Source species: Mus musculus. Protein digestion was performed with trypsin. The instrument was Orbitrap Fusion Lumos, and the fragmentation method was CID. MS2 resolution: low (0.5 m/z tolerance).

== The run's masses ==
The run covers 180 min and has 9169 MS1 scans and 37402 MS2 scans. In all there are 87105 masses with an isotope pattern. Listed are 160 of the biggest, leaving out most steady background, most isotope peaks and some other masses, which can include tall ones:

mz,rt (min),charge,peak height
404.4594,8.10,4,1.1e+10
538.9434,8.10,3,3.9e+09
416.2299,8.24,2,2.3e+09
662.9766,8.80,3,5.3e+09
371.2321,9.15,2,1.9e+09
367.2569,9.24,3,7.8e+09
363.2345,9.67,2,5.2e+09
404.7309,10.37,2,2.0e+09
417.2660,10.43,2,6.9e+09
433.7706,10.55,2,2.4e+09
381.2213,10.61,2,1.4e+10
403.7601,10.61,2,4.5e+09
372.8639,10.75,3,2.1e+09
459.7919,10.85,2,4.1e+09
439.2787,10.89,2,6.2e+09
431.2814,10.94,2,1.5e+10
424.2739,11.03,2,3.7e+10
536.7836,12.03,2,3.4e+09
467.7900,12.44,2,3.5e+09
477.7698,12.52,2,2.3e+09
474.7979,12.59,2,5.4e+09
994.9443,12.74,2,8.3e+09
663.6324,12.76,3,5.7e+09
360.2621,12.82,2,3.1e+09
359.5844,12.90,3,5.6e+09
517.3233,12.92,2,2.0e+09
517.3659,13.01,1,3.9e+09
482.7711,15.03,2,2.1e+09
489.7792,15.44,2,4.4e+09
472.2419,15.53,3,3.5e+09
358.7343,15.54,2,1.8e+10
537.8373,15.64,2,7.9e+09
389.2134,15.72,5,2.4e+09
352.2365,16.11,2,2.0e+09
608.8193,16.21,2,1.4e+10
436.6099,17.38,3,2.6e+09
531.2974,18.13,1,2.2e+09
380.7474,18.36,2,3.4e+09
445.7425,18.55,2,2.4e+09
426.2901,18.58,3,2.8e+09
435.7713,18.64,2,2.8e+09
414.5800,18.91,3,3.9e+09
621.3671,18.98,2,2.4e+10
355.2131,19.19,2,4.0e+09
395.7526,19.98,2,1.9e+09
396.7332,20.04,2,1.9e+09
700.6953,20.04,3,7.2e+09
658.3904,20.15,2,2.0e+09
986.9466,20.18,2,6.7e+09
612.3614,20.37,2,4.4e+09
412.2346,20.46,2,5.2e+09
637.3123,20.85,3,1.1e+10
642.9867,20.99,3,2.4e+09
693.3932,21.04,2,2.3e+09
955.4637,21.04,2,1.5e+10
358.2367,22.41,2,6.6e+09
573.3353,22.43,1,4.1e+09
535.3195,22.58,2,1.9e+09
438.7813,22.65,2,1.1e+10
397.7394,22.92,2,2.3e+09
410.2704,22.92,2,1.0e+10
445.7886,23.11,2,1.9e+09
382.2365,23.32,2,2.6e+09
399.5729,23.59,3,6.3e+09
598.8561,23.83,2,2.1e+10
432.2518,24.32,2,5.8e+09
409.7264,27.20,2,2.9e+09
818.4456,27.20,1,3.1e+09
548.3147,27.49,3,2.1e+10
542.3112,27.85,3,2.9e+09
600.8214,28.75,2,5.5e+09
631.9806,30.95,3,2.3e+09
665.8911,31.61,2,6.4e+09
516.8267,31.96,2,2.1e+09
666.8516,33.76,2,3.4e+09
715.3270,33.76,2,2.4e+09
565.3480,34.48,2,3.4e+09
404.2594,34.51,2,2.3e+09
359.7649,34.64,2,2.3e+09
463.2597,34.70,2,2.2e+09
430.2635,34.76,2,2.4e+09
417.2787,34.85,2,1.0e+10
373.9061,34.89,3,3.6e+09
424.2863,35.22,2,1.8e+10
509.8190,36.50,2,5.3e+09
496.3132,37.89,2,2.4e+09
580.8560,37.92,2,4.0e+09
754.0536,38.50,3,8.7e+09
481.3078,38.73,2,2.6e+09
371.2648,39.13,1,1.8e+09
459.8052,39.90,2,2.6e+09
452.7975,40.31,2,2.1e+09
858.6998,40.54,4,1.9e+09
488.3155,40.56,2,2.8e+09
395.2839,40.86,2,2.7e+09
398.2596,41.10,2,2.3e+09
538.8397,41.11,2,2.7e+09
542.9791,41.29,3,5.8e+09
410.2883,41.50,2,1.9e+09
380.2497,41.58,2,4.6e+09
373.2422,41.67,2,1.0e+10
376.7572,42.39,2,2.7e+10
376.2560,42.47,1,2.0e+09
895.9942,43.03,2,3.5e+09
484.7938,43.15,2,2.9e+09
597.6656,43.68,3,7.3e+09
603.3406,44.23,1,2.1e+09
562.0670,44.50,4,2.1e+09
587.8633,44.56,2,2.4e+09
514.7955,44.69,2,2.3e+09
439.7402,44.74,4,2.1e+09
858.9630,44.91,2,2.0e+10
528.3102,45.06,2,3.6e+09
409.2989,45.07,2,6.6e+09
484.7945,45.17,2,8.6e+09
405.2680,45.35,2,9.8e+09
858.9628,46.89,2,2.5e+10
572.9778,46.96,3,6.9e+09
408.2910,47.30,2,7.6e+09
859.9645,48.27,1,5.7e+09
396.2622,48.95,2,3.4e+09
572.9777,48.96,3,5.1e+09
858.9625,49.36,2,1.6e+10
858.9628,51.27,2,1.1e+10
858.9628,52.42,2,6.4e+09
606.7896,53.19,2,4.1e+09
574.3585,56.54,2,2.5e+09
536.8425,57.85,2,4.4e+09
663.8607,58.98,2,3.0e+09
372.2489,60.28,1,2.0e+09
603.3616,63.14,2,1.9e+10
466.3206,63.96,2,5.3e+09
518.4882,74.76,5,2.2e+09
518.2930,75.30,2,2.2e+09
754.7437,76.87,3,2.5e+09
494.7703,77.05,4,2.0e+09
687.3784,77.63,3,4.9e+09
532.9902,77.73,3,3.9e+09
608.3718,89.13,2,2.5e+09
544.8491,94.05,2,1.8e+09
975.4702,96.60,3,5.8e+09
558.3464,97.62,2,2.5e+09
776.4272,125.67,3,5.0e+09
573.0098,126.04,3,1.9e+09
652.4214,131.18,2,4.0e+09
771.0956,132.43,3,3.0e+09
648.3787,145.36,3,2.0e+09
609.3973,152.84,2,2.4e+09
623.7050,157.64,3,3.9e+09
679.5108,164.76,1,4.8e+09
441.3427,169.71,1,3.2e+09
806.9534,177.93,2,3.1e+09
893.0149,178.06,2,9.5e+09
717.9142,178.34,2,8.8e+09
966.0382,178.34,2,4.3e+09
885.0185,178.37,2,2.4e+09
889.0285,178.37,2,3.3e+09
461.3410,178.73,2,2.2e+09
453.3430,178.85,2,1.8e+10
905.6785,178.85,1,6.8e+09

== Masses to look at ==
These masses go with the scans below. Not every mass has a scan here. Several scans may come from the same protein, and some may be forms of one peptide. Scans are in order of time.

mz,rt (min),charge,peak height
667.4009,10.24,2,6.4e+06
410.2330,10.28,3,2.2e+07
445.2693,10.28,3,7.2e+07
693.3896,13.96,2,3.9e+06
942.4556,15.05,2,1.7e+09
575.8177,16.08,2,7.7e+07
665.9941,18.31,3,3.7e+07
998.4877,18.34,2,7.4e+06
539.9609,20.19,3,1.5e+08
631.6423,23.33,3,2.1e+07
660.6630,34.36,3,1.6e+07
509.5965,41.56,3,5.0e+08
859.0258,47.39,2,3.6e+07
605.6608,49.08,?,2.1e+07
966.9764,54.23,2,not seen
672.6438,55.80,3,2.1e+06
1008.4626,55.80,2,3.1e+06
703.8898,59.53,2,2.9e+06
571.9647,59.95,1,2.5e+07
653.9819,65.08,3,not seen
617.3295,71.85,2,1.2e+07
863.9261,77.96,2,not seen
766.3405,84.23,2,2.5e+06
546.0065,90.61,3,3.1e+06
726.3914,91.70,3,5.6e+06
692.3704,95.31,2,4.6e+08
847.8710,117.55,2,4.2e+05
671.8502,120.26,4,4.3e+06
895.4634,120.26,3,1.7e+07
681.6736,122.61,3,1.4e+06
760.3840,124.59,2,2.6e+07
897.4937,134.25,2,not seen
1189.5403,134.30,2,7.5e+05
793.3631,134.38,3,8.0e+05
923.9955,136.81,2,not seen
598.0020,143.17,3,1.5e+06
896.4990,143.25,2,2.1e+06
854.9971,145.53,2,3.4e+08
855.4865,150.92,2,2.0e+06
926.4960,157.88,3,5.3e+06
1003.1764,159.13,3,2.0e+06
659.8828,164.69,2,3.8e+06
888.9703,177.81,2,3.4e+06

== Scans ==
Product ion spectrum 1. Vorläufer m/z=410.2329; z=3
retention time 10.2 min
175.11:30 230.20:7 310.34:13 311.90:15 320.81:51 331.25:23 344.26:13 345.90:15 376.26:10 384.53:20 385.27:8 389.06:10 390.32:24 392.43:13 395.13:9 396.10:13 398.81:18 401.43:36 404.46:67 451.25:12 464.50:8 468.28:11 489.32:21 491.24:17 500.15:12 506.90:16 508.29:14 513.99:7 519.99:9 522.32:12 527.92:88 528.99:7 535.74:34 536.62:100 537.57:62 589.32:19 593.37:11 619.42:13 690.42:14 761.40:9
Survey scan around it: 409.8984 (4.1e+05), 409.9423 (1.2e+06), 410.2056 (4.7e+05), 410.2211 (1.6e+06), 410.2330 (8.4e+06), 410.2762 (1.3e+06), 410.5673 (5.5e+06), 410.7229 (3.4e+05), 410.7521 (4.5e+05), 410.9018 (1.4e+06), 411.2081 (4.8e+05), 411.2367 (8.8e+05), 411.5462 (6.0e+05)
Matched peaks: y1+ at 175.11, y2+ at 331.25, y3+ at 468.28, b1+ at 344.26, b2+ at 491.24, b3+ at 619.42, b4+ at 690.42, b4++ at 345.90, b5+ at 761.40, b7++ at 527.92, y3-NH3+ at 451.25, y4-NH3+ at 522.32, y5-NH3+ at 593.37, prec-H2O+++ at 404.46
Match: (+229.16)-NFQAAHRR (prob. 0.99)
Source protein: PC4 and SFRS1-interacting protein (Psip1, Q99JF8)

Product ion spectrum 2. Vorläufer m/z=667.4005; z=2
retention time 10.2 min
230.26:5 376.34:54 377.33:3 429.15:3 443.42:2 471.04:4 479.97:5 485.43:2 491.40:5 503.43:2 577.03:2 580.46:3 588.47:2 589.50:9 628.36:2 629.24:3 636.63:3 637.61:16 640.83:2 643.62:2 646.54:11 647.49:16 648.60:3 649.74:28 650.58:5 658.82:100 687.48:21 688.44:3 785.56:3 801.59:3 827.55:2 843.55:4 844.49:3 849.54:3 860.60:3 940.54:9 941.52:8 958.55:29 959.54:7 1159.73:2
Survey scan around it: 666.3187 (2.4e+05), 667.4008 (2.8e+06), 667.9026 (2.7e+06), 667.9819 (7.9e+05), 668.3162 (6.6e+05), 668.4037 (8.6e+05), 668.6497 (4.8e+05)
Matched peaks: y1+ at 376.34, y2+ at 491.40, y3+ at 647.49, y5+ at 849.54, y6++ at 503.43, b2+ at 485.43, b4+ at 687.48, b5+ at 843.55, b6+ at 958.55, b6-H2O+ at 940.54, prec-H2O++ at 658.82, y1+ M+1 at 377.33, y3+ M+1 at 648.60, b4+ M+1 at 688.44, b5+ M+1 at 844.49, b6+ M+1 at 959.54
Match: (+229.16)-VRSDRDK(+229.16) (prob. 0.95)
Source protein: Alpha-crystallin A chain (Cryaa, P24622)

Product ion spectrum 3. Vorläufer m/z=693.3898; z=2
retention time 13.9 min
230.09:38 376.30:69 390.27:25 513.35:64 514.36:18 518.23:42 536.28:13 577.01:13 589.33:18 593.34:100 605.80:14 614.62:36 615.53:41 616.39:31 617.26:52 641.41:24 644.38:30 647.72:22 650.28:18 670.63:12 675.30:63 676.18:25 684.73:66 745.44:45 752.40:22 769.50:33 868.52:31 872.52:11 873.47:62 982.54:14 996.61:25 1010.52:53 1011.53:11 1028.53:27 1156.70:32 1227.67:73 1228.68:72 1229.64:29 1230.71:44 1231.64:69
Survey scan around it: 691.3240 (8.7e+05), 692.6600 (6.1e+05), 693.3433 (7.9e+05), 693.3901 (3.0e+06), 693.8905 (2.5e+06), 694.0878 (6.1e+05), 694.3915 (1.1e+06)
Matched peaks: y1+ at 376.30, y2+ at 513.35, y3+ at 641.41, y4+ at 769.50, y5+ at 868.52, y6+ at 996.61, b1+ at 390.27, b2+ at 518.23, b3+ at 617.26, b4+ at 745.44, b5+ at 873.47, b6+ at 1010.52, y4-NH3+ at 752.40, a3+ at 589.33, a6+ at 982.54, prec-H2O++ at 684.73, y2+ M+1 at 514.36, b6+ M+1 at 1011.53
Match: (+229.16)-C(+57.02)QVQQHK(+229.16) (prob. 0.99)
Source protein: Dystrophin (Dmd, P11531)

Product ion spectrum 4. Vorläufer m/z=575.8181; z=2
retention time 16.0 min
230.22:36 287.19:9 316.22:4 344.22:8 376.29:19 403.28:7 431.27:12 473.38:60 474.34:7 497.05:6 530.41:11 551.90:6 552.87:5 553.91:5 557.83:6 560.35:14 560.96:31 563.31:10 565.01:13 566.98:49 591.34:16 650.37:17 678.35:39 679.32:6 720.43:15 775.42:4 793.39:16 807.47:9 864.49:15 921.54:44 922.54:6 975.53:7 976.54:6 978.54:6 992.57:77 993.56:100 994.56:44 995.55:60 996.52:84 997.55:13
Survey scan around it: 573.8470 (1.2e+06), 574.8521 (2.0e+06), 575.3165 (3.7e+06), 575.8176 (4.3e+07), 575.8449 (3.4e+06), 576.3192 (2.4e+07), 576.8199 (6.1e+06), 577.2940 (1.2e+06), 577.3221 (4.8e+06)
Matched peaks: y1+ at 376.29, y2+ at 473.38, y3+ at 560.35, y4+ at 720.43, y5+ at 807.47, y6+ at 864.49, b1+ at 287.19, b2+ at 344.22, b3+ at 431.27, b4+ at 591.34, b5+ at 678.35, b6+ at 775.42, a2+ at 316.22, a3+ at 403.28, a4+ at 563.31, a5+ at 650.37, prec-H2O++ at 566.98, y2+ M+1 at 474.34, b5+ M+1 at 679.32
Match: (+229.16)-GGSC(+57.02)SPK(+229.16) (prob. 0.99)
Source protein: Complement C4-B (C4b, P01029) (or a close relative)

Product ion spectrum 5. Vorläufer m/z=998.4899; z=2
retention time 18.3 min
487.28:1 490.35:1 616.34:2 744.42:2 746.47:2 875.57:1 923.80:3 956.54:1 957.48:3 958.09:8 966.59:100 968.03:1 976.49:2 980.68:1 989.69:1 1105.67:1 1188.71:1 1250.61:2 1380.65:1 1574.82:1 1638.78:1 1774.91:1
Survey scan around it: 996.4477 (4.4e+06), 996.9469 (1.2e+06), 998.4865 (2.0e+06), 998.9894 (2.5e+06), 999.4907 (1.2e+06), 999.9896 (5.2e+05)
Matched peaks: y2+ at 490.35, y4+ at 746.47, y5+ at 875.57, y6+ at 976.49, b2+ at 487.28, b3+ at 616.34, b4+ at 744.42, b8+ at 1250.61
Match: (+229.16)-QEEQM(+15.99)ETEQQNK(+229.16) (prob. 0.90)
Source protein: PC4 and SFRS1-interacting protein (Psip1, Q99JF8)

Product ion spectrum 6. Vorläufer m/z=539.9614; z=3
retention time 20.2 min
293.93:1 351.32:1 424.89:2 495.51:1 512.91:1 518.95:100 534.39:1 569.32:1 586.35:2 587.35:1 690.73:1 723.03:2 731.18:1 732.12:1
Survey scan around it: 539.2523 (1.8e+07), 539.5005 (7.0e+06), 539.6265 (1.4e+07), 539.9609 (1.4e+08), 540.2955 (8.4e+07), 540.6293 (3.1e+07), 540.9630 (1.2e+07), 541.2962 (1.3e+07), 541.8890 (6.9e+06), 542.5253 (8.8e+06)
Matched peaks: y5+ at 586.35, b7++ at 424.89
Match: (+229.16)-GASQAGM(+15.99)LAPGTRR (prob. 0.60)
Source protein: Calponin-3 (Cnn3, Q9DAW9), if the peptide is right

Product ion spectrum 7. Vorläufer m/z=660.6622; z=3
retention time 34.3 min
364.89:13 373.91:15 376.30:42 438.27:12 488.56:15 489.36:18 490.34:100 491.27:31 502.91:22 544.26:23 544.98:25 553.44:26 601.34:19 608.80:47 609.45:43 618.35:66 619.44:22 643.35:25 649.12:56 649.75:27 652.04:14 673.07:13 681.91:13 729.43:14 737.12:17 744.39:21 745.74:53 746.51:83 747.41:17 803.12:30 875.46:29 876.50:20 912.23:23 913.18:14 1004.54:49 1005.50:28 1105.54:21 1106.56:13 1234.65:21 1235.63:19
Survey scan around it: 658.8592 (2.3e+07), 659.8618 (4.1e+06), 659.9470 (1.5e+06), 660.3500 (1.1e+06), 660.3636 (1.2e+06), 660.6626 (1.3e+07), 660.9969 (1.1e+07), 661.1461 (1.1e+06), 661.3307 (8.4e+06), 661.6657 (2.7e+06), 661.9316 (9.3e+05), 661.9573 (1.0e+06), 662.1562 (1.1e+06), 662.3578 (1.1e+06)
Against scan 5, the neutral mass is about 16.00 Da lighter. Recurring here: that scan's b4+, y2+ and y4+. Shifted by that mass: that scan's b8+ to 1234.65.
Matched peaks: y1+ at 376.30, y2+ at 490.34, y3+ at 618.35, y4+ at 746.51, y4++ at 373.91, b4+ at 744.39, b6+ at 1004.54, b6++ at 502.91, b8+ at 1234.65, b9++ at 681.91, b10++ at 745.74, b11++ at 803.12, y3-NH3+ at 601.34, y4-NH3+ at 729.43, b8-H2O++ at 608.80, b9-H2O++ at 673.07, y5++ or b5++ at 438.27, b7-H2O++ or y7-H2O++ at 544.26, y7++ or b7++ at 553.44, y5+ or b5+ at 875.46, y7+ or b7+ at 1105.54, y2+ M+1 at 491.27, y3+ M+1 at 619.44, b6+ M+1 at 1005.50, b8+ M+1 at 1235.63
Match: (+229.16)-QEEQMETEQQNK(+229.16) (prob. 0.99)
Source protein: PC4 and SFRS1-interacting protein (Psip1, Q99JF8)

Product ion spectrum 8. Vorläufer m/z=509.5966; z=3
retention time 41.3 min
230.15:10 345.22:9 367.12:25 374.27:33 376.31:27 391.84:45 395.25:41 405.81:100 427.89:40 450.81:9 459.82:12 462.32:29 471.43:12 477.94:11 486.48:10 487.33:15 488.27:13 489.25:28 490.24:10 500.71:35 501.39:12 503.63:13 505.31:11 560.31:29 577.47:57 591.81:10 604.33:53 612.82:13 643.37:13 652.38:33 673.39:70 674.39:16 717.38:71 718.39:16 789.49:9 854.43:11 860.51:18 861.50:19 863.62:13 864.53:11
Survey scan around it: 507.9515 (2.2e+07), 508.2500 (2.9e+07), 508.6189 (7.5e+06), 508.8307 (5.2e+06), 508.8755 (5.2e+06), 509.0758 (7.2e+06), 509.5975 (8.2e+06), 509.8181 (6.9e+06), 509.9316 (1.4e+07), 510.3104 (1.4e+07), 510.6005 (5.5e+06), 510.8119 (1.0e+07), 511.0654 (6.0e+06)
Matched peaks: y3+ at 374.27, y4+ at 489.25, y5+ at 604.33, y6+ at 717.38, y7+ at 854.43, y7++ at 427.89, y10++ at 591.81, y10+++ at 395.25, b1+ at 345.22, b3+ at 560.31, b4+ at 673.39, b5++ at 405.81, b6++ at 462.32, b8++ at 577.47, b9++ at 612.82, prec-H2O+++ at 503.63, y4+ M+1 at 490.24, b4+ M+1 at 674.39, y6+ M+1 at 718.39
Match: (+229.16)-DSQLHLDDAQR (prob. 0.99)
Source protein: Myosin, heavy polypeptide 13, skeletal muscle (Myh13, B1AR69)

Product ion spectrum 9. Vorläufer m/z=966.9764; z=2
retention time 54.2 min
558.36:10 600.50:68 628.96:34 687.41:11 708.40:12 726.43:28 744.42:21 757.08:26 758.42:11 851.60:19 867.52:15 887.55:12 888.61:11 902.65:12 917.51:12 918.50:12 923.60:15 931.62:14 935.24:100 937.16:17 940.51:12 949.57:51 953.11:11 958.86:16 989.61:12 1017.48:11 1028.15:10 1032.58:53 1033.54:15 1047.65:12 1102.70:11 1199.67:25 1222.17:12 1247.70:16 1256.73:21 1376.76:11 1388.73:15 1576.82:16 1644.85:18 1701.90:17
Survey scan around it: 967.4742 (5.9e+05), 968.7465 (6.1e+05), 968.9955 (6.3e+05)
Matched peaks: y8+ at 917.51, b3+ at 558.36, b4+ at 687.41, b5+ at 758.42, b6+ at 887.55
Match: (+229.16)-QAEEAEEQANTQLSR (prob. 0.90)
Source protein: Myosin, heavy polypeptide 13, skeletal muscle (Myh13, B1AR69)

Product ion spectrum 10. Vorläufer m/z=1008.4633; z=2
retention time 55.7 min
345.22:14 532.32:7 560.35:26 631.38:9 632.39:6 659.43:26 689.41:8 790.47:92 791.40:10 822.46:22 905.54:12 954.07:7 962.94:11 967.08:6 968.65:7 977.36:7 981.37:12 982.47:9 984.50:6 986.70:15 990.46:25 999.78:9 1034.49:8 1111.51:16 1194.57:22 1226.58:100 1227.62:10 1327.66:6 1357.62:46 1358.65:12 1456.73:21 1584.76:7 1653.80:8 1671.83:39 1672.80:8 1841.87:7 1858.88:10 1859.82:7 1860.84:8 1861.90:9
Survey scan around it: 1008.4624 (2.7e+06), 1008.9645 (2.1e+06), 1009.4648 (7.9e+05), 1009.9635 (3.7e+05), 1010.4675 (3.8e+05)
Matched peaks: y6+ at 632.39, y7+ at 689.41, y8+ at 790.47, y9+ at 905.54, y10+ at 1034.49, y11+ at 1194.57, y12+ at 1357.62, y13+ at 1456.73, y14+ at 1584.76, y15+ at 1671.83, b3+ at 560.35, b4+ at 659.43, b5+ at 822.46, b6+ at 982.47, b7+ at 1111.51, b8+ at 1226.58, b9+ at 1327.66, b15+ at 1841.87, a3+ at 532.32, a4+ at 631.38, b1+ or y3+ at 345.22, prec-H2O++ at 999.78, y8+ M+1 at 791.40, b8+ M+1 at 1227.62, y12+ M+1 at 1358.65, y15+ M+1 at 1672.80
Match: (+229.16)-DSQVYC(+57.02)EDTGGTEAVR (prob. 0.99)
Source protein: Non-lysosomal glucosylceramidase (Gba2, Q69ZF3)

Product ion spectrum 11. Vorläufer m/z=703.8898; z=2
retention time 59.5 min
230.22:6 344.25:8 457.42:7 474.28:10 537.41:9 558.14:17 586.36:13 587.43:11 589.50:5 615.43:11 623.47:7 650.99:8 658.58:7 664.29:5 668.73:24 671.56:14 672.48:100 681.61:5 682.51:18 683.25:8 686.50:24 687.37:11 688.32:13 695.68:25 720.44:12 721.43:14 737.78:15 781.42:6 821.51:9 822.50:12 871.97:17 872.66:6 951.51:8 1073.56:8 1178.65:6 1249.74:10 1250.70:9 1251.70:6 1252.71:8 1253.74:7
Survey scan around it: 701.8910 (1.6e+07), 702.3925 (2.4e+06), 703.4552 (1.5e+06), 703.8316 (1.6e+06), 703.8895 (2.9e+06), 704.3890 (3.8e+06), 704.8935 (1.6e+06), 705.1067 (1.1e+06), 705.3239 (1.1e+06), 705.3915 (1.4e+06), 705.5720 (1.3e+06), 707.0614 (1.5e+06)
Matched peaks: y3+ at 623.47, y4+ at 720.44, y5+ at 821.51, b1+ at 344.25, b2+ at 457.42, b3+ at 586.36, prec-NH3++ at 695.68
Match: (+229.16)-NLETPSC(+57.02)K(+229.16) (prob. 0.85)
Source protein: Adenylate kinase 2, mitochondrial (Ak2, Q9WTP6)

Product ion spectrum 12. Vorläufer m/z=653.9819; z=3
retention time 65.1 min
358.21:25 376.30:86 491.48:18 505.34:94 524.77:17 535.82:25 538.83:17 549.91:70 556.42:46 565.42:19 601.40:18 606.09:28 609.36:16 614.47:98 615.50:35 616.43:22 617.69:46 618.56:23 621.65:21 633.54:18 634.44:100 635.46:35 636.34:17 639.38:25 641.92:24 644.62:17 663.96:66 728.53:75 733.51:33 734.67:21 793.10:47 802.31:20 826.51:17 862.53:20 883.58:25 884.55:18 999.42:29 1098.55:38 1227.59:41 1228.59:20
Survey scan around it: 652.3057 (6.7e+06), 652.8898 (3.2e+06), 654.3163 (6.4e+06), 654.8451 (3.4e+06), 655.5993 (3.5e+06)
Matched peaks: y1+ at 376.30, y2+ at 505.34, y3+ at 634.44, y4+ at 733.51, y5+ at 862.53, y7++ at 538.83, y12++ at 802.31, b1+ at 358.21, b3+ at 639.38, b7+ at 999.42, b8+ at 1098.55, b8++ at 549.91, b9+ at 1227.59, b9++ at 614.47, b10++ at 663.96, b11++ at 728.53, b12++ at 793.10, b7-H2O++ at 491.48, b9-H3PO4++ at 565.42, prec-H3PO4+++ at 621.65, y3+ M+1 at 635.46, b9+ M+1 at 1228.59
Match: (+229.16)-QS(+79.97)NASSDVEVEEK(+229.16) (prob. 0.75); else (+229.16)-QSNAS(+79.97)SDVEVEEK(+229.16) (prob. 0.10)
The peaks do not settle the modification site.
Source protein: PC4 and SFRS1-interacting protein (Psip1, Q99JF8)

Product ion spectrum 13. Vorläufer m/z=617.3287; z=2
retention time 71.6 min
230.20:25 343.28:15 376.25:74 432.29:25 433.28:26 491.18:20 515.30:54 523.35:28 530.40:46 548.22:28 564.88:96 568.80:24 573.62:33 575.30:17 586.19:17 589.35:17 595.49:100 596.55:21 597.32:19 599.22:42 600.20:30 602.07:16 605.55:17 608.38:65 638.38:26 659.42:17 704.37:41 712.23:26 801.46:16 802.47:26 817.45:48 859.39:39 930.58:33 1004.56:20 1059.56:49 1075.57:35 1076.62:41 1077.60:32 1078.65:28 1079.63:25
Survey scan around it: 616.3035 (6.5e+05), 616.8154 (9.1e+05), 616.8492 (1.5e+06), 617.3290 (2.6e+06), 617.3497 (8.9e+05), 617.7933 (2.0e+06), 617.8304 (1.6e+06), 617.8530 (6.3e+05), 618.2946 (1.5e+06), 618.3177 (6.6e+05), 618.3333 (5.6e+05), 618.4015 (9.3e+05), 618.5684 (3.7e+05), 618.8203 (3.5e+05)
Matched peaks: y4+ at 530.40, y5+ at 659.42, b3+ at 575.30, b4+ at 704.37, b5+ at 817.45, b6+ at 930.58, b7+ at 1059.56, prec-H2O++ at 608.38
Match: (+229.16)-SEEELLER (prob. 0.98)
Source protein: SH3 and PX domain-containing protein 2B (Sh3pxd2b, A2AAY5)

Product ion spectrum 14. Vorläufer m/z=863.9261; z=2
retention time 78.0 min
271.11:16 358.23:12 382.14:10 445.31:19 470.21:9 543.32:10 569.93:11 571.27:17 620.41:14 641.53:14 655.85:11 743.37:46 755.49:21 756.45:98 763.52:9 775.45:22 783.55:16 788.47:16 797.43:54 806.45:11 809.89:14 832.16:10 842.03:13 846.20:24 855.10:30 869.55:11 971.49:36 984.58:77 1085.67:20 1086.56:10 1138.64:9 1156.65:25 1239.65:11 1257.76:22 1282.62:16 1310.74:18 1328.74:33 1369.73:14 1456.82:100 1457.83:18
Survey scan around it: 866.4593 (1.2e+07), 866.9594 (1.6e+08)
Matched peaks: y2+ at 271.11, y4+ at 470.21, y5+ at 571.27, y7+ at 743.37, y9+ at 971.49, y10+ at 1086.56, y12+ at 1282.62, y13+ at 1369.73, b1+ at 358.23, b2+ at 445.31, b4+ at 641.53, b5+ at 756.45, b6+ at 869.55, b7+ at 984.58, b8+ at 1085.67, b9+ at 1156.65, b10+ at 1257.76, b11+ at 1328.74, b12+ at 1456.82, b13++ at 797.43, y3-NH3+ at 382.14, b9-H2O+ at 1138.64, b10-H2O+ at 1239.65, b11-H2O+ at 1310.74, prec-H2O++ at 855.10, b12+ M+1 at 1457.83
Match: (+229.16)-QSPVDIDTATAQHD (prob. 0.99)
Source protein: Carbonic anhydrase 2 (Ca2, P00920)

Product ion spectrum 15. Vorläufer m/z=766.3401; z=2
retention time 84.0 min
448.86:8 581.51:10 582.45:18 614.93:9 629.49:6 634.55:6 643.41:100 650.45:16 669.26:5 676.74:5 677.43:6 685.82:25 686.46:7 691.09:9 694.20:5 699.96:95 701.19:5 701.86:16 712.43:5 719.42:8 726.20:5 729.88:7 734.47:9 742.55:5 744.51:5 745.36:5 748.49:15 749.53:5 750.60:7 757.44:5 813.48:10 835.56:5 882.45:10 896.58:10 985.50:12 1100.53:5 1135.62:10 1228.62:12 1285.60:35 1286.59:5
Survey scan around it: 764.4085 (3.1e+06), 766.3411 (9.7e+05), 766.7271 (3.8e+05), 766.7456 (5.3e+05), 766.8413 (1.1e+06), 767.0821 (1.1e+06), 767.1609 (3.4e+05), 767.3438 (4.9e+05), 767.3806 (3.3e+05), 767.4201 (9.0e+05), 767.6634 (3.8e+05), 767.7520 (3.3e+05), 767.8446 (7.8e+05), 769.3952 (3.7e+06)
Matched peaks: y7+ at 719.42, y8+ at 882.45, b3+ at 650.45, b4+ at 813.48, b6+ at 985.50, b7+ at 1100.53, b8+ at 1228.62, b9+ at 1285.60, prec-H2O++ at 757.44, b9+ M+1 at 1286.59
Match: (+229.16)-EYQYGDDQGID (prob. 0.99)
Source protein: Calponin-3 (Cnn3, Q9DAW9)

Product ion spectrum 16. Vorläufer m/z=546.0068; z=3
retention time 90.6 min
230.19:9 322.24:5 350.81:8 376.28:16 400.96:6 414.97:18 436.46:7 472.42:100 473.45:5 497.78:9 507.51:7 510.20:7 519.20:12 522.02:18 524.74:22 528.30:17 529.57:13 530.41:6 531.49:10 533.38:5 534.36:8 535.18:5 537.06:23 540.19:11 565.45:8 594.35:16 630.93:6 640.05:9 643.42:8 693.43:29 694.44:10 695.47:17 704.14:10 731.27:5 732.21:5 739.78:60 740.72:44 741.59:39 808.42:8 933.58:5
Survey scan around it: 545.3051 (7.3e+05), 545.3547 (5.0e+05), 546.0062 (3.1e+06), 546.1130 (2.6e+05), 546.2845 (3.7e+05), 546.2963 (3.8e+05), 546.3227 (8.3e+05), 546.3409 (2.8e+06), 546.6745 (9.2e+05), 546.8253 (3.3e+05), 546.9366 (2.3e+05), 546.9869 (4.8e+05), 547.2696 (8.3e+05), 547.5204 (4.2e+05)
Matched peaks: y1+ at 376.28, y2+ at 507.51, y3+ at 594.35, y4+ at 693.43, y5+ at 808.42, b2++ at 350.81, b3++ at 414.97, b4++ at 472.42, b5++ at 522.02, b6++ at 565.45, b7++ at 630.93, prec-H2O+++ at 540.19, y4+ M+1 at 694.44
Match: (+229.16)-K(+229.16)LQDVSMK(+229.16) (prob. 0.99)
Source protein: Dystrophin (Dmd, P11531)

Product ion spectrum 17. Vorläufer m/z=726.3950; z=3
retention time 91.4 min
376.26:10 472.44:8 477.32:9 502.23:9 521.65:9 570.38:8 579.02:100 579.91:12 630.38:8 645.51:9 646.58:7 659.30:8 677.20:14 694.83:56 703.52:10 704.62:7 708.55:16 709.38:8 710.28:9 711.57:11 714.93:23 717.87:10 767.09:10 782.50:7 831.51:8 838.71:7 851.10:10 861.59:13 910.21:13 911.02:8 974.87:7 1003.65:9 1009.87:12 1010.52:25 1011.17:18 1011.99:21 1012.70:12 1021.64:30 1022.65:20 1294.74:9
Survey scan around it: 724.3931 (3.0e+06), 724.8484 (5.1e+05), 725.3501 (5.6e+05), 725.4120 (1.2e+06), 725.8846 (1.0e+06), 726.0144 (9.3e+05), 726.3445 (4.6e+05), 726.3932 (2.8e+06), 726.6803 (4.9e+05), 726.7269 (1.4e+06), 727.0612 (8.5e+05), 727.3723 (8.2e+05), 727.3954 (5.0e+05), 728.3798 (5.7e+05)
Matched peaks: y1+ at 376.26, y2+ at 477.32, y4+ at 677.20, y6+ at 861.59, y7+ at 1021.64, y14++ at 910.21, b2+ at 472.44, b7++ at 521.65, b8++ at 579.02, b13++ at 851.10, b9++ or y4-H2O+ at 659.30, y7+ M+1 at 1022.65
Match: (+229.16)-ELLANRDDC(+57.02)PSTVTK(+229.16) (prob. 0.98)
Source protein: Resistin-like gamma (Retnlg, Q8K426)

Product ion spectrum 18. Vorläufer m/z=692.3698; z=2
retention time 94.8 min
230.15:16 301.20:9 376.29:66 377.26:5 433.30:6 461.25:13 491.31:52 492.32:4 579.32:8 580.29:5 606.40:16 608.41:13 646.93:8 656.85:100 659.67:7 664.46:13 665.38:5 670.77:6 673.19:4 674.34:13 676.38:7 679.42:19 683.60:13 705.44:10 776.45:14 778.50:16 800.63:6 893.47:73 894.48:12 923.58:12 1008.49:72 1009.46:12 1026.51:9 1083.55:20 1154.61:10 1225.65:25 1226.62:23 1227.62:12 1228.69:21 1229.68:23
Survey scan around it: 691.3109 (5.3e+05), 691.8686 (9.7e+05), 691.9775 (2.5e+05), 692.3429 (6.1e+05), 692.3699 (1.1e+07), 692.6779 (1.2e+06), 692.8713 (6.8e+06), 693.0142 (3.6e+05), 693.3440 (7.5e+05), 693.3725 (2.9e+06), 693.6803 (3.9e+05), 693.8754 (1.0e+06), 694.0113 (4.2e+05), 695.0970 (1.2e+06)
Matched peaks: y1+ at 376.29, y2+ at 491.31, y3+ at 606.40, y4+ at 705.44, y5+ at 776.45, y6+ at 923.58, y7+ at 1083.55, b1+ at 301.20, b2+ at 461.25, b3+ at 608.41, b4+ at 679.42, b5+ at 778.50, b6+ at 893.47, b7+ at 1008.49, a2+ at 433.30, prec-H2O++ at 683.60, y1+ M+1 at 377.26, y2+ M+1 at 492.32, b6+ M+1 at 894.48, b7+ M+1 at 1009.46
Match: (+229.16)-AC(+57.02)FAVDDK(+229.16) (prob. 0.99)
Source protein: Myosin, heavy polypeptide 13, skeletal muscle (Myh13, B1AR69)

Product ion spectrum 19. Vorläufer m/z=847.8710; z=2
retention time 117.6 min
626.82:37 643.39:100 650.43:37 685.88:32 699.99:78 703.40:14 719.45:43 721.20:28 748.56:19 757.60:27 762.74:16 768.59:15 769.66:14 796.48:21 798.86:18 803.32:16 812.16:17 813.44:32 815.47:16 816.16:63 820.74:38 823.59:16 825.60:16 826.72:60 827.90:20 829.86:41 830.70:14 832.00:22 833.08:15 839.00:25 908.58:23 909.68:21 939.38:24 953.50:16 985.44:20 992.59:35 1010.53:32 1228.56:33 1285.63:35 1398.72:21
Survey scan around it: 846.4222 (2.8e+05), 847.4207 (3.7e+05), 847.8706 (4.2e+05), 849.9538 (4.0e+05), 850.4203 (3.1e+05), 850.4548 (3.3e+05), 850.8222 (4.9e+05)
Relative to scan 15, the neutral mass is about 163.06 Da heavier. The peaks in common include that scan's b3+, b4+, b6+, b8+ and b9+.
Matched peaks: b3+ at 650.43, b4+ at 813.44, b6+ at 985.44, b8+ at 1228.56, b9+ at 1285.63, b10+ at 1398.72, b4-NH3+ at 796.48, prec-H2O++ at 839.00
Match: (+229.16)-EYQYGDDQGIDY (prob. 0.99)
Source protein: Calponin-3 (Cnn3, Q9DAW9)

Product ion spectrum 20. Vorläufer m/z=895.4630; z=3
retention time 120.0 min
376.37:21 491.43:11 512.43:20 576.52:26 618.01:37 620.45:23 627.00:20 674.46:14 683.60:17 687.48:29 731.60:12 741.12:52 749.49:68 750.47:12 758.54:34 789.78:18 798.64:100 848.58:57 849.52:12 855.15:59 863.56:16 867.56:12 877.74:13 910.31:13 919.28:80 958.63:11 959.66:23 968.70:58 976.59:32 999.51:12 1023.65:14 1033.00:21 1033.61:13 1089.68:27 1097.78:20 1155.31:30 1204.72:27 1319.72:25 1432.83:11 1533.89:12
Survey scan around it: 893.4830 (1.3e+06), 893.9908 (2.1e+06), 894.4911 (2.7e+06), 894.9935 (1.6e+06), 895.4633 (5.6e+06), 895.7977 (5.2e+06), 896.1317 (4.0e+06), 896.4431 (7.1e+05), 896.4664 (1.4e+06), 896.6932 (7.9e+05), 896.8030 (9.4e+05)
Matched peaks: y1+ at 376.37, y2+ at 491.43, y3+ at 620.45, y4+ at 749.49, y5+ at 848.58, y6+ at 976.59, y7+ at 1089.68, y8+ at 1204.72, y9+ at 1319.72, y10+ at 1432.83, y11+ at 1533.89, y15++ at 999.51, b4+ at 687.48, b5+ at 758.54, b7+ at 1023.65, b7++ at 512.43, b8++ at 576.52, b9++ at 627.00, b10++ at 683.60, b11++ at 741.12, b12++ at 798.64, b13++ at 855.15, b14++ at 919.28, b15++ at 968.70, b16++ at 1033.00, b17++ at 1097.78, b18++ at 1155.31, y6-H2O+ at 958.63, b9-H2O++ at 618.01, b10-H2O++ at 674.46, a6+ at 867.56, b15-H2O++ or y6-NH3+ at 959.66, y4+ M+1 at 750.47, y5+ M+1 at 849.52
Match: (+229.16)-SLQEAHQQTLDDLQVEEDK(+229.16) (prob. 0.99)
Source protein: Myosin, heavy polypeptide 13, skeletal muscle (Myh13, B1AR69)

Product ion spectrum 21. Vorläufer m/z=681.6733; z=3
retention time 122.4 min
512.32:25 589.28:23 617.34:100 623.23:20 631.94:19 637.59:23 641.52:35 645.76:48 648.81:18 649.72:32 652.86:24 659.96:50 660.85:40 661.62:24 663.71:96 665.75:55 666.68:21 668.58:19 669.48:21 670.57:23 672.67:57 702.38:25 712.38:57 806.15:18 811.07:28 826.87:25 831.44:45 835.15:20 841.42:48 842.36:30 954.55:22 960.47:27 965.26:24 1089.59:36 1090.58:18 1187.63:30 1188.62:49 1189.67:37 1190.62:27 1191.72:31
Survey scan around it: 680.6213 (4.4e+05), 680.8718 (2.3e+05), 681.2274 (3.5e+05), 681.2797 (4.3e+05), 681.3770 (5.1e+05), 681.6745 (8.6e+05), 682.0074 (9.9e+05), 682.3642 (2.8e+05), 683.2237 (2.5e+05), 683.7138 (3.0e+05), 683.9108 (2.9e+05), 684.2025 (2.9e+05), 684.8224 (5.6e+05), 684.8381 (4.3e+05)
Matched peaks: y4+ at 512.32, y5+ at 641.52, y6+ at 712.38, y7+ at 841.42, y8+ at 954.55, b3+ at 589.28, b4+ at 702.38, b5+ at 831.44, b6+ at 960.47, b7+ at 1089.59, b12++ at 835.15, y7+ M+1 at 842.36, b7+ M+1 at 1090.58
Match: (+229.16)-TEELEEEIEAEHTVR (prob. 0.99)
Source protein: Myosin, heavy polypeptide 13, skeletal muscle (Myh13, B1AR69)

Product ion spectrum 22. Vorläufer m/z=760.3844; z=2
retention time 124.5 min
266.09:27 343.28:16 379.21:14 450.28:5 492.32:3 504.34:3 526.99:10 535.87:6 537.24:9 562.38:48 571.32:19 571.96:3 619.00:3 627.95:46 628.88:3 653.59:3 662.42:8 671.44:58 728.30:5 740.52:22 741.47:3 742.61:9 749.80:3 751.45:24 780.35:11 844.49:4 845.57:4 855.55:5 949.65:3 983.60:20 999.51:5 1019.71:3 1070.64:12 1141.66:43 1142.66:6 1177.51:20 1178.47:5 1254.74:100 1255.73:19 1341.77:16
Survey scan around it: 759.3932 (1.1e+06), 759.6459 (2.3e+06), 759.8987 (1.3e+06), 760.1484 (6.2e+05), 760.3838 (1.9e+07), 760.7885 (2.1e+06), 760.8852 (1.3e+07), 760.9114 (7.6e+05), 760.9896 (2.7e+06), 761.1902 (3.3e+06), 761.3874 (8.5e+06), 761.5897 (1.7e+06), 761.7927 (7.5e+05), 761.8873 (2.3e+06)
Matched peaks: y2+ at 266.09, y3+ at 379.21, y4+ at 450.28, y5+ at 537.24, y7+ at 780.35, y11+ at 1177.51, b1+ at 343.28, b5+ at 740.52, b6+ at 855.55, b7+ at 983.60, b8+ at 1070.64, b9+ at 1141.66, b10+ at 1254.74, b11+ at 1341.77, prec-H2O++ at 751.45, b5+ M+1 at 741.47, b9+ M+1 at 1142.66, y11+ M+1 at 1178.47, b10+ M+1 at 1255.73
Match: (+229.16)-LPSNVDQSALSC(+57.02) (prob. 0.99)
Source protein: Alpha-crystallin A chain (Cryaa, P24622)

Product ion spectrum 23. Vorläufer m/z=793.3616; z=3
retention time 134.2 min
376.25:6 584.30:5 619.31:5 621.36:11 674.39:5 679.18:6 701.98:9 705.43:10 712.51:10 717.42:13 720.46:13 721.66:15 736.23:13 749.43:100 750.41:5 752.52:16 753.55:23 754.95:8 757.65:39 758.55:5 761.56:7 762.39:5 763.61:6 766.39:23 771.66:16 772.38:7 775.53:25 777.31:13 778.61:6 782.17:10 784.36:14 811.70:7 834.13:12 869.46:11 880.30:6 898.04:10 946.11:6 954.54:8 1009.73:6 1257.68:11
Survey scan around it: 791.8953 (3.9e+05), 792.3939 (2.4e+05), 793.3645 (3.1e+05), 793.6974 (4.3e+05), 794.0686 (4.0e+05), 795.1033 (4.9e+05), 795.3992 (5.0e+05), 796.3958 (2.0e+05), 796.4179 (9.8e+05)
Matched peaks: y5+ at 619.31, y6+ at 766.39, y12++ at 720.46, y13++ at 784.36, y14++ at 834.13, y15++ at 898.04, y16++ at 954.54, b5+ at 584.30, b6+ at 712.51, b15++ at 880.30, y13-H2O++ at 775.53
Match: NDLQLQVQSETENLM(+15.99)DAEER (prob. 0.90)
Source protein: Myosin, heavy polypeptide 13, skeletal muscle (Myh13, B1AR69)

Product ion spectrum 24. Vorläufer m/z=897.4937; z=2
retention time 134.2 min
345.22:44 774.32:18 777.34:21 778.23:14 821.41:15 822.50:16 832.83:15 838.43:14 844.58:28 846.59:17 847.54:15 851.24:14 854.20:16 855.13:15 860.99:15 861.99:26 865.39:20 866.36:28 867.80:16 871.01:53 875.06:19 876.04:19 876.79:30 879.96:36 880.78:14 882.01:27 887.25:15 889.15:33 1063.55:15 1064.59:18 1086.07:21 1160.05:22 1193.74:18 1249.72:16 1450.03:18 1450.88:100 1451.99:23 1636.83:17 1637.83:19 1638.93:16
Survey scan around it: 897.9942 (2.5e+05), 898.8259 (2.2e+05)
Matched peaks: no ion series assigned
Match: no confident match

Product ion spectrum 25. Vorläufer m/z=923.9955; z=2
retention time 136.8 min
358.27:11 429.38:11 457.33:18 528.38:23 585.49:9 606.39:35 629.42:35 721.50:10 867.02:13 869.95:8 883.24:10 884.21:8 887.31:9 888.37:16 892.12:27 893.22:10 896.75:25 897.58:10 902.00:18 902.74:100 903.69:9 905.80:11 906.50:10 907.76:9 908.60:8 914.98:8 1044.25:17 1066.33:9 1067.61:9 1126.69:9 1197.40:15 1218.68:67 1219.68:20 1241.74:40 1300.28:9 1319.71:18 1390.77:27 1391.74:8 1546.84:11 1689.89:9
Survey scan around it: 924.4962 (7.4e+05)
Matched peaks: y4+ at 606.39, y5+ at 721.50, y10+ at 1218.68, y11+ at 1319.71, y12+ at 1390.77, y14+ at 1546.84, b2+ at 358.27, b3+ at 457.33, b4+ at 528.38, b5+ at 629.42, b10+ at 1126.69, b11+ at 1241.74, a3+ at 429.38, prec-H2O++ at 914.98, y10+ M+1 at 1219.68, y12+ M+1 at 1391.74
Match: (+229.16)-AGVATPGLTEDQLW(+3.99)R (prob. 0.85)
Source protein: Sideroflexin-3 (Sfxn3, Q91V61)

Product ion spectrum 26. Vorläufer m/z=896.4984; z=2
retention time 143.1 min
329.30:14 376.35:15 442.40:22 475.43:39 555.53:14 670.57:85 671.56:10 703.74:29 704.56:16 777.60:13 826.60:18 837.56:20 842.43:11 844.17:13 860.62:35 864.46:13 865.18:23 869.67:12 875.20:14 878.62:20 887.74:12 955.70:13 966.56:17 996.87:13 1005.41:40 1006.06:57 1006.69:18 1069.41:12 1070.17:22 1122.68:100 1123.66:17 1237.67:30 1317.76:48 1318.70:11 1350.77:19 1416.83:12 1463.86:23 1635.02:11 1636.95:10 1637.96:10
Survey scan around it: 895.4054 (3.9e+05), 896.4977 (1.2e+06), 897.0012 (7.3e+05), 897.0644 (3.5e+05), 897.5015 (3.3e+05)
Matched peaks: y1+ at 376.35, y2+ at 475.43, y5+ at 837.56, y6+ at 966.56, y8+ at 1122.68, y9+ at 1237.67, y10+ at 1350.77, y11+ at 1463.86, b1+ at 329.30, b2+ at 442.40, b3+ at 555.53, b4+ at 670.57, b6+ at 826.60, b7+ at 955.70, b10+ at 1317.76, b11+ at 1416.83, prec-H2O++ at 887.74, b4+ M+1 at 671.56, y8+ M+1 at 1123.66, b10+ M+1 at 1318.70
Match: (+229.16)-VLIDGVEC(+57.02)SDVK(+229.16) (prob. 0.99)
Source protein: Phosphofurin acidic cluster sorting protein 2 (Pacs2, Q3V3Q7)

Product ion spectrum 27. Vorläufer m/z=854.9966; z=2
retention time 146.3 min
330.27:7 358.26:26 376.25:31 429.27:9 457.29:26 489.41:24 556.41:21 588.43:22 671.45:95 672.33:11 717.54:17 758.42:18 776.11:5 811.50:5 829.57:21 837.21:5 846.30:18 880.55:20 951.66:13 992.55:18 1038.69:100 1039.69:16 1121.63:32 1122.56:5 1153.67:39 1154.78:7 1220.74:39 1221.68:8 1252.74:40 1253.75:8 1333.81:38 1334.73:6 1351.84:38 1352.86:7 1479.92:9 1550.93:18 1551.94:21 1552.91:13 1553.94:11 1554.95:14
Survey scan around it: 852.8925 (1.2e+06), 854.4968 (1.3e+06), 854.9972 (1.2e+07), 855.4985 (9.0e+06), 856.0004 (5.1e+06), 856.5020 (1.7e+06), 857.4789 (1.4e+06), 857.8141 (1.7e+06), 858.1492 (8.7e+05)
Matched peaks: y1+ at 376.25, y2+ at 489.41, y3+ at 588.43, y4+ at 717.54, y5+ at 880.55, y6+ at 951.66, y7+ at 1038.69, y8+ at 1153.67, y9+ at 1252.74, y10+ at 1351.84, b1+ at 358.26, b2+ at 457.29, b3+ at 556.41, b4+ at 671.45, b5+ at 758.42, b6+ at 829.57, b7+ at 992.55, b8+ at 1121.63, b9+ at 1220.74, b10+ at 1333.81, b6-H2O+ at 811.50, a1+ at 330.27, a2+ at 429.27, prec-H2O++ at 846.30, b4+ M+1 at 672.33, y7+ M+1 at 1039.69, b8+ M+1 at 1122.56, y8+ M+1 at 1154.78, b9+ M+1 at 1221.68, y9+ M+1 at 1253.75, y10+ M+1 at 1352.86
Match: (+229.16)-QVVDSAYEVIK(+229.16) (prob. 0.99)
Source protein: L-lactate dehydrogenase A chain (Ldha, P06151)

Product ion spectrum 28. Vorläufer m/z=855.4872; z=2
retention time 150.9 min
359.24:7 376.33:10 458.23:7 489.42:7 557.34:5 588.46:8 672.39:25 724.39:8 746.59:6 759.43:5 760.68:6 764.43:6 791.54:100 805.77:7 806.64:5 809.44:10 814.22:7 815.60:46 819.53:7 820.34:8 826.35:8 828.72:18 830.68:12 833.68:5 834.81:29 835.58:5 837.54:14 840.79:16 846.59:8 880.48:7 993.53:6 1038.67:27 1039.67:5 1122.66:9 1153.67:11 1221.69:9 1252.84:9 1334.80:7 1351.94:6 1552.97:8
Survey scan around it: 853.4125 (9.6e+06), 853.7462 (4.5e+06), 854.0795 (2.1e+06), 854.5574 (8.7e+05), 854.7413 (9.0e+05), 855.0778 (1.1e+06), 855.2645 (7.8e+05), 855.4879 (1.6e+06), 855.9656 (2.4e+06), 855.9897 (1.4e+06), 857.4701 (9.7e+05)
Compared with scan 27, this peptide measures about 0.98 Da heavier. The peaks in common include that scan's y1+, y2+, y3+, y5+, y7+, y8+, y9+ and y10+.
Matched peaks: y1+ at 376.33, y2+ at 489.42, y3+ at 588.46, y5+ at 880.48, y7+ at 1038.67, y8+ at 1153.67, y9+ at 1252.84, y10+ at 1351.94, b1+ at 359.24, b2+ at 458.23, b3+ at 557.34, b4+ at 672.39, b5+ at 759.43, b6+ at 830.68, b7+ at 993.53, b8+ at 1122.66, b9+ at 1221.69, prec-H2O++ at 846.59, y7+ M+1 at 1039.67
Match: (+229.16)-Q(+0.98)VVDSAYEVIK(+229.16) (prob. 0.99)
Source protein: L-lactate dehydrogenase A chain (Ldha, P06151)

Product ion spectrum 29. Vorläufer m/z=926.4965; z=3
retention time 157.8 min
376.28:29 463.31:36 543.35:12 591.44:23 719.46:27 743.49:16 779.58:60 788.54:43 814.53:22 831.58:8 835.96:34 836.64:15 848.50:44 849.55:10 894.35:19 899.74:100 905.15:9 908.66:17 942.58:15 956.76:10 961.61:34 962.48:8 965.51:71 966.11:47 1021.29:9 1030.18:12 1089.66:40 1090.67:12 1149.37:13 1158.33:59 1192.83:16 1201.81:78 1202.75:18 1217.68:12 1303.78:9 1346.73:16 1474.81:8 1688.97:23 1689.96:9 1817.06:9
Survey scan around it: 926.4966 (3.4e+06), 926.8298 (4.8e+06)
Matched peaks: y1+ at 376.28, y2+ at 463.31, y3+ at 591.44, y4+ at 719.46, y5+ at 848.50, y6+ at 961.61, y8+ at 1202.75, y9+ at 1303.78, b3+ at 543.35, b5+ at 743.49, b6+ at 814.53, b7+ at 942.58, b9+ at 1217.68, b10+ at 1346.73, b11+ at 1474.81, b12++ at 788.54, b14+ at 1817.06, b15++ at 965.51, b16++ at 1030.18, b18++ at 1158.33, b19++ at 1201.81, y5-NH3+ at 831.58, b12-H2O++ at 779.58, b15-H2O++ at 956.76, b16-H2O++ at 1021.29, b18-H2O++ at 1149.37, b19-H2O++ at 1192.83, b13-H2O++ or y12-H2O++ at 835.96, y7+ or b8+ at 1089.66, y12+ or b13+ at 1688.97, y5+ M+1 at 849.55, y6+ M+1 at 962.48
Match: (+229.16)-EALSLAQM(+15.99)QEQTLQLEQQSK(+229.16) (prob. 0.99)
Source protein: ATPase family AAA domain-containing protein 3A (Atad3a, Q925I1)

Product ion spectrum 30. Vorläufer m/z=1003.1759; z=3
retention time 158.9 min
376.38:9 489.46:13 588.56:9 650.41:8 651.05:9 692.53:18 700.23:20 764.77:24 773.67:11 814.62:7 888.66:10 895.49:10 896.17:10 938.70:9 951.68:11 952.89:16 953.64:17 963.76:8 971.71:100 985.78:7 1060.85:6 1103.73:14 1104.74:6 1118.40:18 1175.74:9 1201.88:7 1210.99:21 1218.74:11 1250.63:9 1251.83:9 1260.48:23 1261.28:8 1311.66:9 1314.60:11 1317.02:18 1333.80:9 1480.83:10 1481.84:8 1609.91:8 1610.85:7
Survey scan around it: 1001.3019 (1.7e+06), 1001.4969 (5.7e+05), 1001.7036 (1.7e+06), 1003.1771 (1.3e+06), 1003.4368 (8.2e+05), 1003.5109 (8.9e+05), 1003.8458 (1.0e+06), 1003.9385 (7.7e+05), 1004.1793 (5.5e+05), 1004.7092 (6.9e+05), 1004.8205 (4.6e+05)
Matched peaks: y1+ at 376.38, y2+ at 489.46, y3+ at 588.56, y5+ at 773.67, y6+ at 888.66, y8+ at 1103.73, y9+ at 1218.74, y10+ at 1333.80, y11+ at 1480.83, y12+ at 1609.91, y15++ at 985.78, b6+ at 814.62, b7+ at 951.68, b10++ at 650.41, b11++ at 700.23, b12++ at 764.77, b14++ at 895.49, b15++ at 952.89, b17++ at 1060.85, b18++ at 1118.40, b20++ at 1210.99, b21++ at 1260.48, b22++ at 1317.02, y8+ M+1 at 1104.74, y11+ M+1 at 1481.84, y12+ M+1 at 1610.85
Match: (+229.16)-SIVNNGHSFNVEFDDSQDNAVLK(+229.16) (prob. 0.99)
Source protein: Carbonic anhydrase 2 (Ca2, P00920)

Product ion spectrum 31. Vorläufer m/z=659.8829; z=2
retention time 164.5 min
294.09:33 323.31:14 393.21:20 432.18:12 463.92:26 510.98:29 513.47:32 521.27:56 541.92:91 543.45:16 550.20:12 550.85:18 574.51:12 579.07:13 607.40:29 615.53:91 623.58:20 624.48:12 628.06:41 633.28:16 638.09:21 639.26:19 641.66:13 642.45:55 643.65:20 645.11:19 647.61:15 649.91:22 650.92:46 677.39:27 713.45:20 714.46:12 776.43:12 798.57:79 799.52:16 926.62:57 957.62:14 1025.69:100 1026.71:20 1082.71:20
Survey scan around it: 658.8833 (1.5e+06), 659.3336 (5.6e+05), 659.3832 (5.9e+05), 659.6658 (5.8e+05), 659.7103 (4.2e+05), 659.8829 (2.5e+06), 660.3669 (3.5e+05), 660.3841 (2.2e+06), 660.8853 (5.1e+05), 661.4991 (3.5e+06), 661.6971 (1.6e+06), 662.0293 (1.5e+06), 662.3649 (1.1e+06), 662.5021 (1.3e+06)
Matched peaks: y3+ at 294.09, y4+ at 393.21, y6+ at 521.27, y8+ at 677.39, y9+ at 776.43, b3+ at 543.45, b4+ at 642.45, b6+ at 798.57, b8+ at 926.62, b9+ at 1025.69, b10+ at 1082.71, prec-H2O++ at 650.92, b6+ M+1 at 799.52, b9+ M+1 at 1026.71
Match: (+229.16)-ITVVGVGAVGM(+15.99)A (prob. 0.99)
Source protein: L-lactate dehydrogenase A chain (Ldha, P06151)

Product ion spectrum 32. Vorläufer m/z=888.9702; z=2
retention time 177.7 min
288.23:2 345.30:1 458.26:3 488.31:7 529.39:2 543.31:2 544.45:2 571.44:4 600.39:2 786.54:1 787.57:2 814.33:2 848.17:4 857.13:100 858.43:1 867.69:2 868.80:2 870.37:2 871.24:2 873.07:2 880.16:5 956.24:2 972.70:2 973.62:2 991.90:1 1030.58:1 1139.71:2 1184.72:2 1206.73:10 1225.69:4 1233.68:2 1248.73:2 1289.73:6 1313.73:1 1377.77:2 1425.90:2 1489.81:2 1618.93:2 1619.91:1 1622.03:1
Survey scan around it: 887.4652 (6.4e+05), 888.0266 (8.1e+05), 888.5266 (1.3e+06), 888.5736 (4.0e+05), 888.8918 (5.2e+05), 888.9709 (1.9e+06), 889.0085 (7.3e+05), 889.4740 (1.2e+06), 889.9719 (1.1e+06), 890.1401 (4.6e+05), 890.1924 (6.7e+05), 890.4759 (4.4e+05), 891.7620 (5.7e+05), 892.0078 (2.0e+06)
Matched peaks: y2+ at 288.23, y4+ at 488.31, b3+ at 529.39, b4+ at 600.39, b10+ at 1289.73, b12+ at 1489.81, b6-NH3+ at 858.43, prec-H2O++ at 880.16
Match: (+229.16)-AVEAM(+15.99)QSVLDAEIR (prob. 0.90)
Source protein: Myosin, heavy polypeptide 13, skeletal muscle (Myh13, B1AR69)

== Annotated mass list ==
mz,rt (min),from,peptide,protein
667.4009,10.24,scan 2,(+229.16)-VRSDRDK(+229.16),Cryaa
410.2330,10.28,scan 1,(+229.16)-NFQAAHRR,Psip1
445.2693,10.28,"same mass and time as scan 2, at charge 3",(+229.16)-VRSDRDK(+229.16),Cryaa
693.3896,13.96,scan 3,(+229.16)-C(+57.02)QVQQHK(+229.16),Dmd
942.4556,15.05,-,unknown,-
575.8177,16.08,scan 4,(+229.16)-GGSC(+57.02)SPK(+229.16),C4b (or a close relative)
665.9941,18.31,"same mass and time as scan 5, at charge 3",(+229.16)-QEEQM(+15.99)ETEQQNK(+229.16),Psip1
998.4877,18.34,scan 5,(+229.16)-QEEQM(+15.99)ETEQQNK(+229.16),Psip1
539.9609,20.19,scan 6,(+229.16)-GASQAGM(+15.99)LAPGTRR (uncertain),"Cnn3, if the peptide is right"
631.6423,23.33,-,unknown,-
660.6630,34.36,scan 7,(+229.16)-QEEQMETEQQNK(+229.16),Psip1
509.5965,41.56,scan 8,(+229.16)-DSQLHLDDAQR,Myh13
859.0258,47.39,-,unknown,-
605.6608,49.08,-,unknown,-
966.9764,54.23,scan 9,(+229.16)-QAEEAEEQANTQLSR,Myh13
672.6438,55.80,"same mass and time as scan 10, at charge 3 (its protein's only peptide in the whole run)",(+229.16)-DSQVYC(+57.02)EDTGGTEAVR,Gba2 (rests on one peptide)
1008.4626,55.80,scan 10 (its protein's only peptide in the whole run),(+229.16)-DSQVYC(+57.02)EDTGGTEAVR,Gba2 (rests on one peptide)
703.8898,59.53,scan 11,(+229.16)-NLETPSC(+57.02)K(+229.16),Ak2
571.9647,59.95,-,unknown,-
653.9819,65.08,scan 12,(+229.16)-QS(+79.97)NASSDVEVEEK(+229.16) (site uncertain),Psip1
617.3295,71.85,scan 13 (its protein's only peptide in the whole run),(+229.16)-SEEELLER,Sh3pxd2b (rests on one peptide)
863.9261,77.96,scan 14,(+229.16)-QSPVDIDTATAQHD,Ca2
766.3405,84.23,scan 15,(+229.16)-EYQYGDDQGID,Cnn3
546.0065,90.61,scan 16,(+229.16)-K(+229.16)LQDVSMK(+229.16),Dmd
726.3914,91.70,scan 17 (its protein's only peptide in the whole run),(+229.16)-ELLANRDDC(+57.02)PSTVTK(+229.16),Retnlg (rests on one peptide)
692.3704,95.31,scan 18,(+229.16)-AC(+57.02)FAVDDK(+229.16),Myh13
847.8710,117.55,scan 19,(+229.16)-EYQYGDDQGIDY,Cnn3
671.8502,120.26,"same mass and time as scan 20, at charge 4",(+229.16)-SLQEAHQQTLDDLQVEEDK(+229.16),Myh13
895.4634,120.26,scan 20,(+229.16)-SLQEAHQQTLDDLQVEEDK(+229.16),Myh13
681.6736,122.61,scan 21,(+229.16)-TEELEEEIEAEHTVR,Myh13
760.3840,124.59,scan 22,(+229.16)-LPSNVDQSALSC(+57.02),Cryaa
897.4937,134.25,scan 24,unknown,-
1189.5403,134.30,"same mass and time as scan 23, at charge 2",NDLQLQVQSETENLM(+15.99)DAEER,Myh13
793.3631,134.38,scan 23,NDLQLQVQSETENLM(+15.99)DAEER,Myh13
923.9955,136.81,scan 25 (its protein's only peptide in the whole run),(+229.16)-AGVATPGLTEDQLW(+3.99)R,Sfxn3 (rests on one peptide)
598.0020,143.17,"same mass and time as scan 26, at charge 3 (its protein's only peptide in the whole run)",(+229.16)-VLIDGVEC(+57.02)SDVK(+229.16),Pacs2 (rests on one peptide)
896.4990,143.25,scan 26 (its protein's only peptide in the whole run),(+229.16)-VLIDGVEC(+57.02)SDVK(+229.16),Pacs2 (rests on one peptide)
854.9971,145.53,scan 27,(+229.16)-QVVDSAYEVIK(+229.16),Ldha
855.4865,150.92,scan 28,(+229.16)-Q(+0.98)VVDSAYEVIK(+229.16),Ldha
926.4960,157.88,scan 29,(+229.16)-EALSLAQM(+15.99)QEQTLQLEQQSK(+229.16),Atad3a
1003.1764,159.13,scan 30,(+229.16)-SIVNNGHSFNVEFDDSQDNAVLK(+229.16),Ca2
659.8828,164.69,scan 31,(+229.16)-ITVVGVGAVGM(+15.99)A,Ldha
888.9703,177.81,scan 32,(+229.16)-AVEAM(+15.99)QSVLDAEIR,Myh13

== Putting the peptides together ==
- Scans 1, 5, 7 and 12: 3 peptides of PC4 and SFRS1-interacting protein (Psip1, Q99JF8). These scans cover residues 101-113, 291-298 and 316-327 of its 528 residues.
- Scans 2 and 22: 2 peptides of Alpha-crystallin A chain (Cryaa, P24622). These scans cover residues 87-93 and 143-154 of its 196 residues.
- Scans 3 and 16: 2 peptides of Dystrophin (Dmd, P11531). These scans cover residues 490-496 and 1452-1459 of its 3678 residues.
- Scans 8, 9, 18, 20, 21, 23 and 32: 7 peptides of Myosin, heavy polypeptide 13, skeletal muscle (Myh13, B1AR69). These scans cover residues 37-44, 889-908, 1002-1020, 1119-1133, 1597-1610, 1656-1666 and 1885-1899 of its 1938 residues.
- Scans 14 and 30: 2 peptides of Carbonic anhydrase 2 (Ca2, P00920). These scans cover residues 28-41 and 58-80 of its 260 residues.
- Scans 15 and 19: 2 peptides of Calponin-3 (Cnn3, Q9DAW9). These scans cover residues 319-330 of its 330 residues. Scan 6 may belong here too.
- Scans 27, 28 and 31: 2 peptides of L-lactate dehydrogenase A chain (Ldha, P06151). These scans cover residues 23-34 and 233-243 of its 332 residues.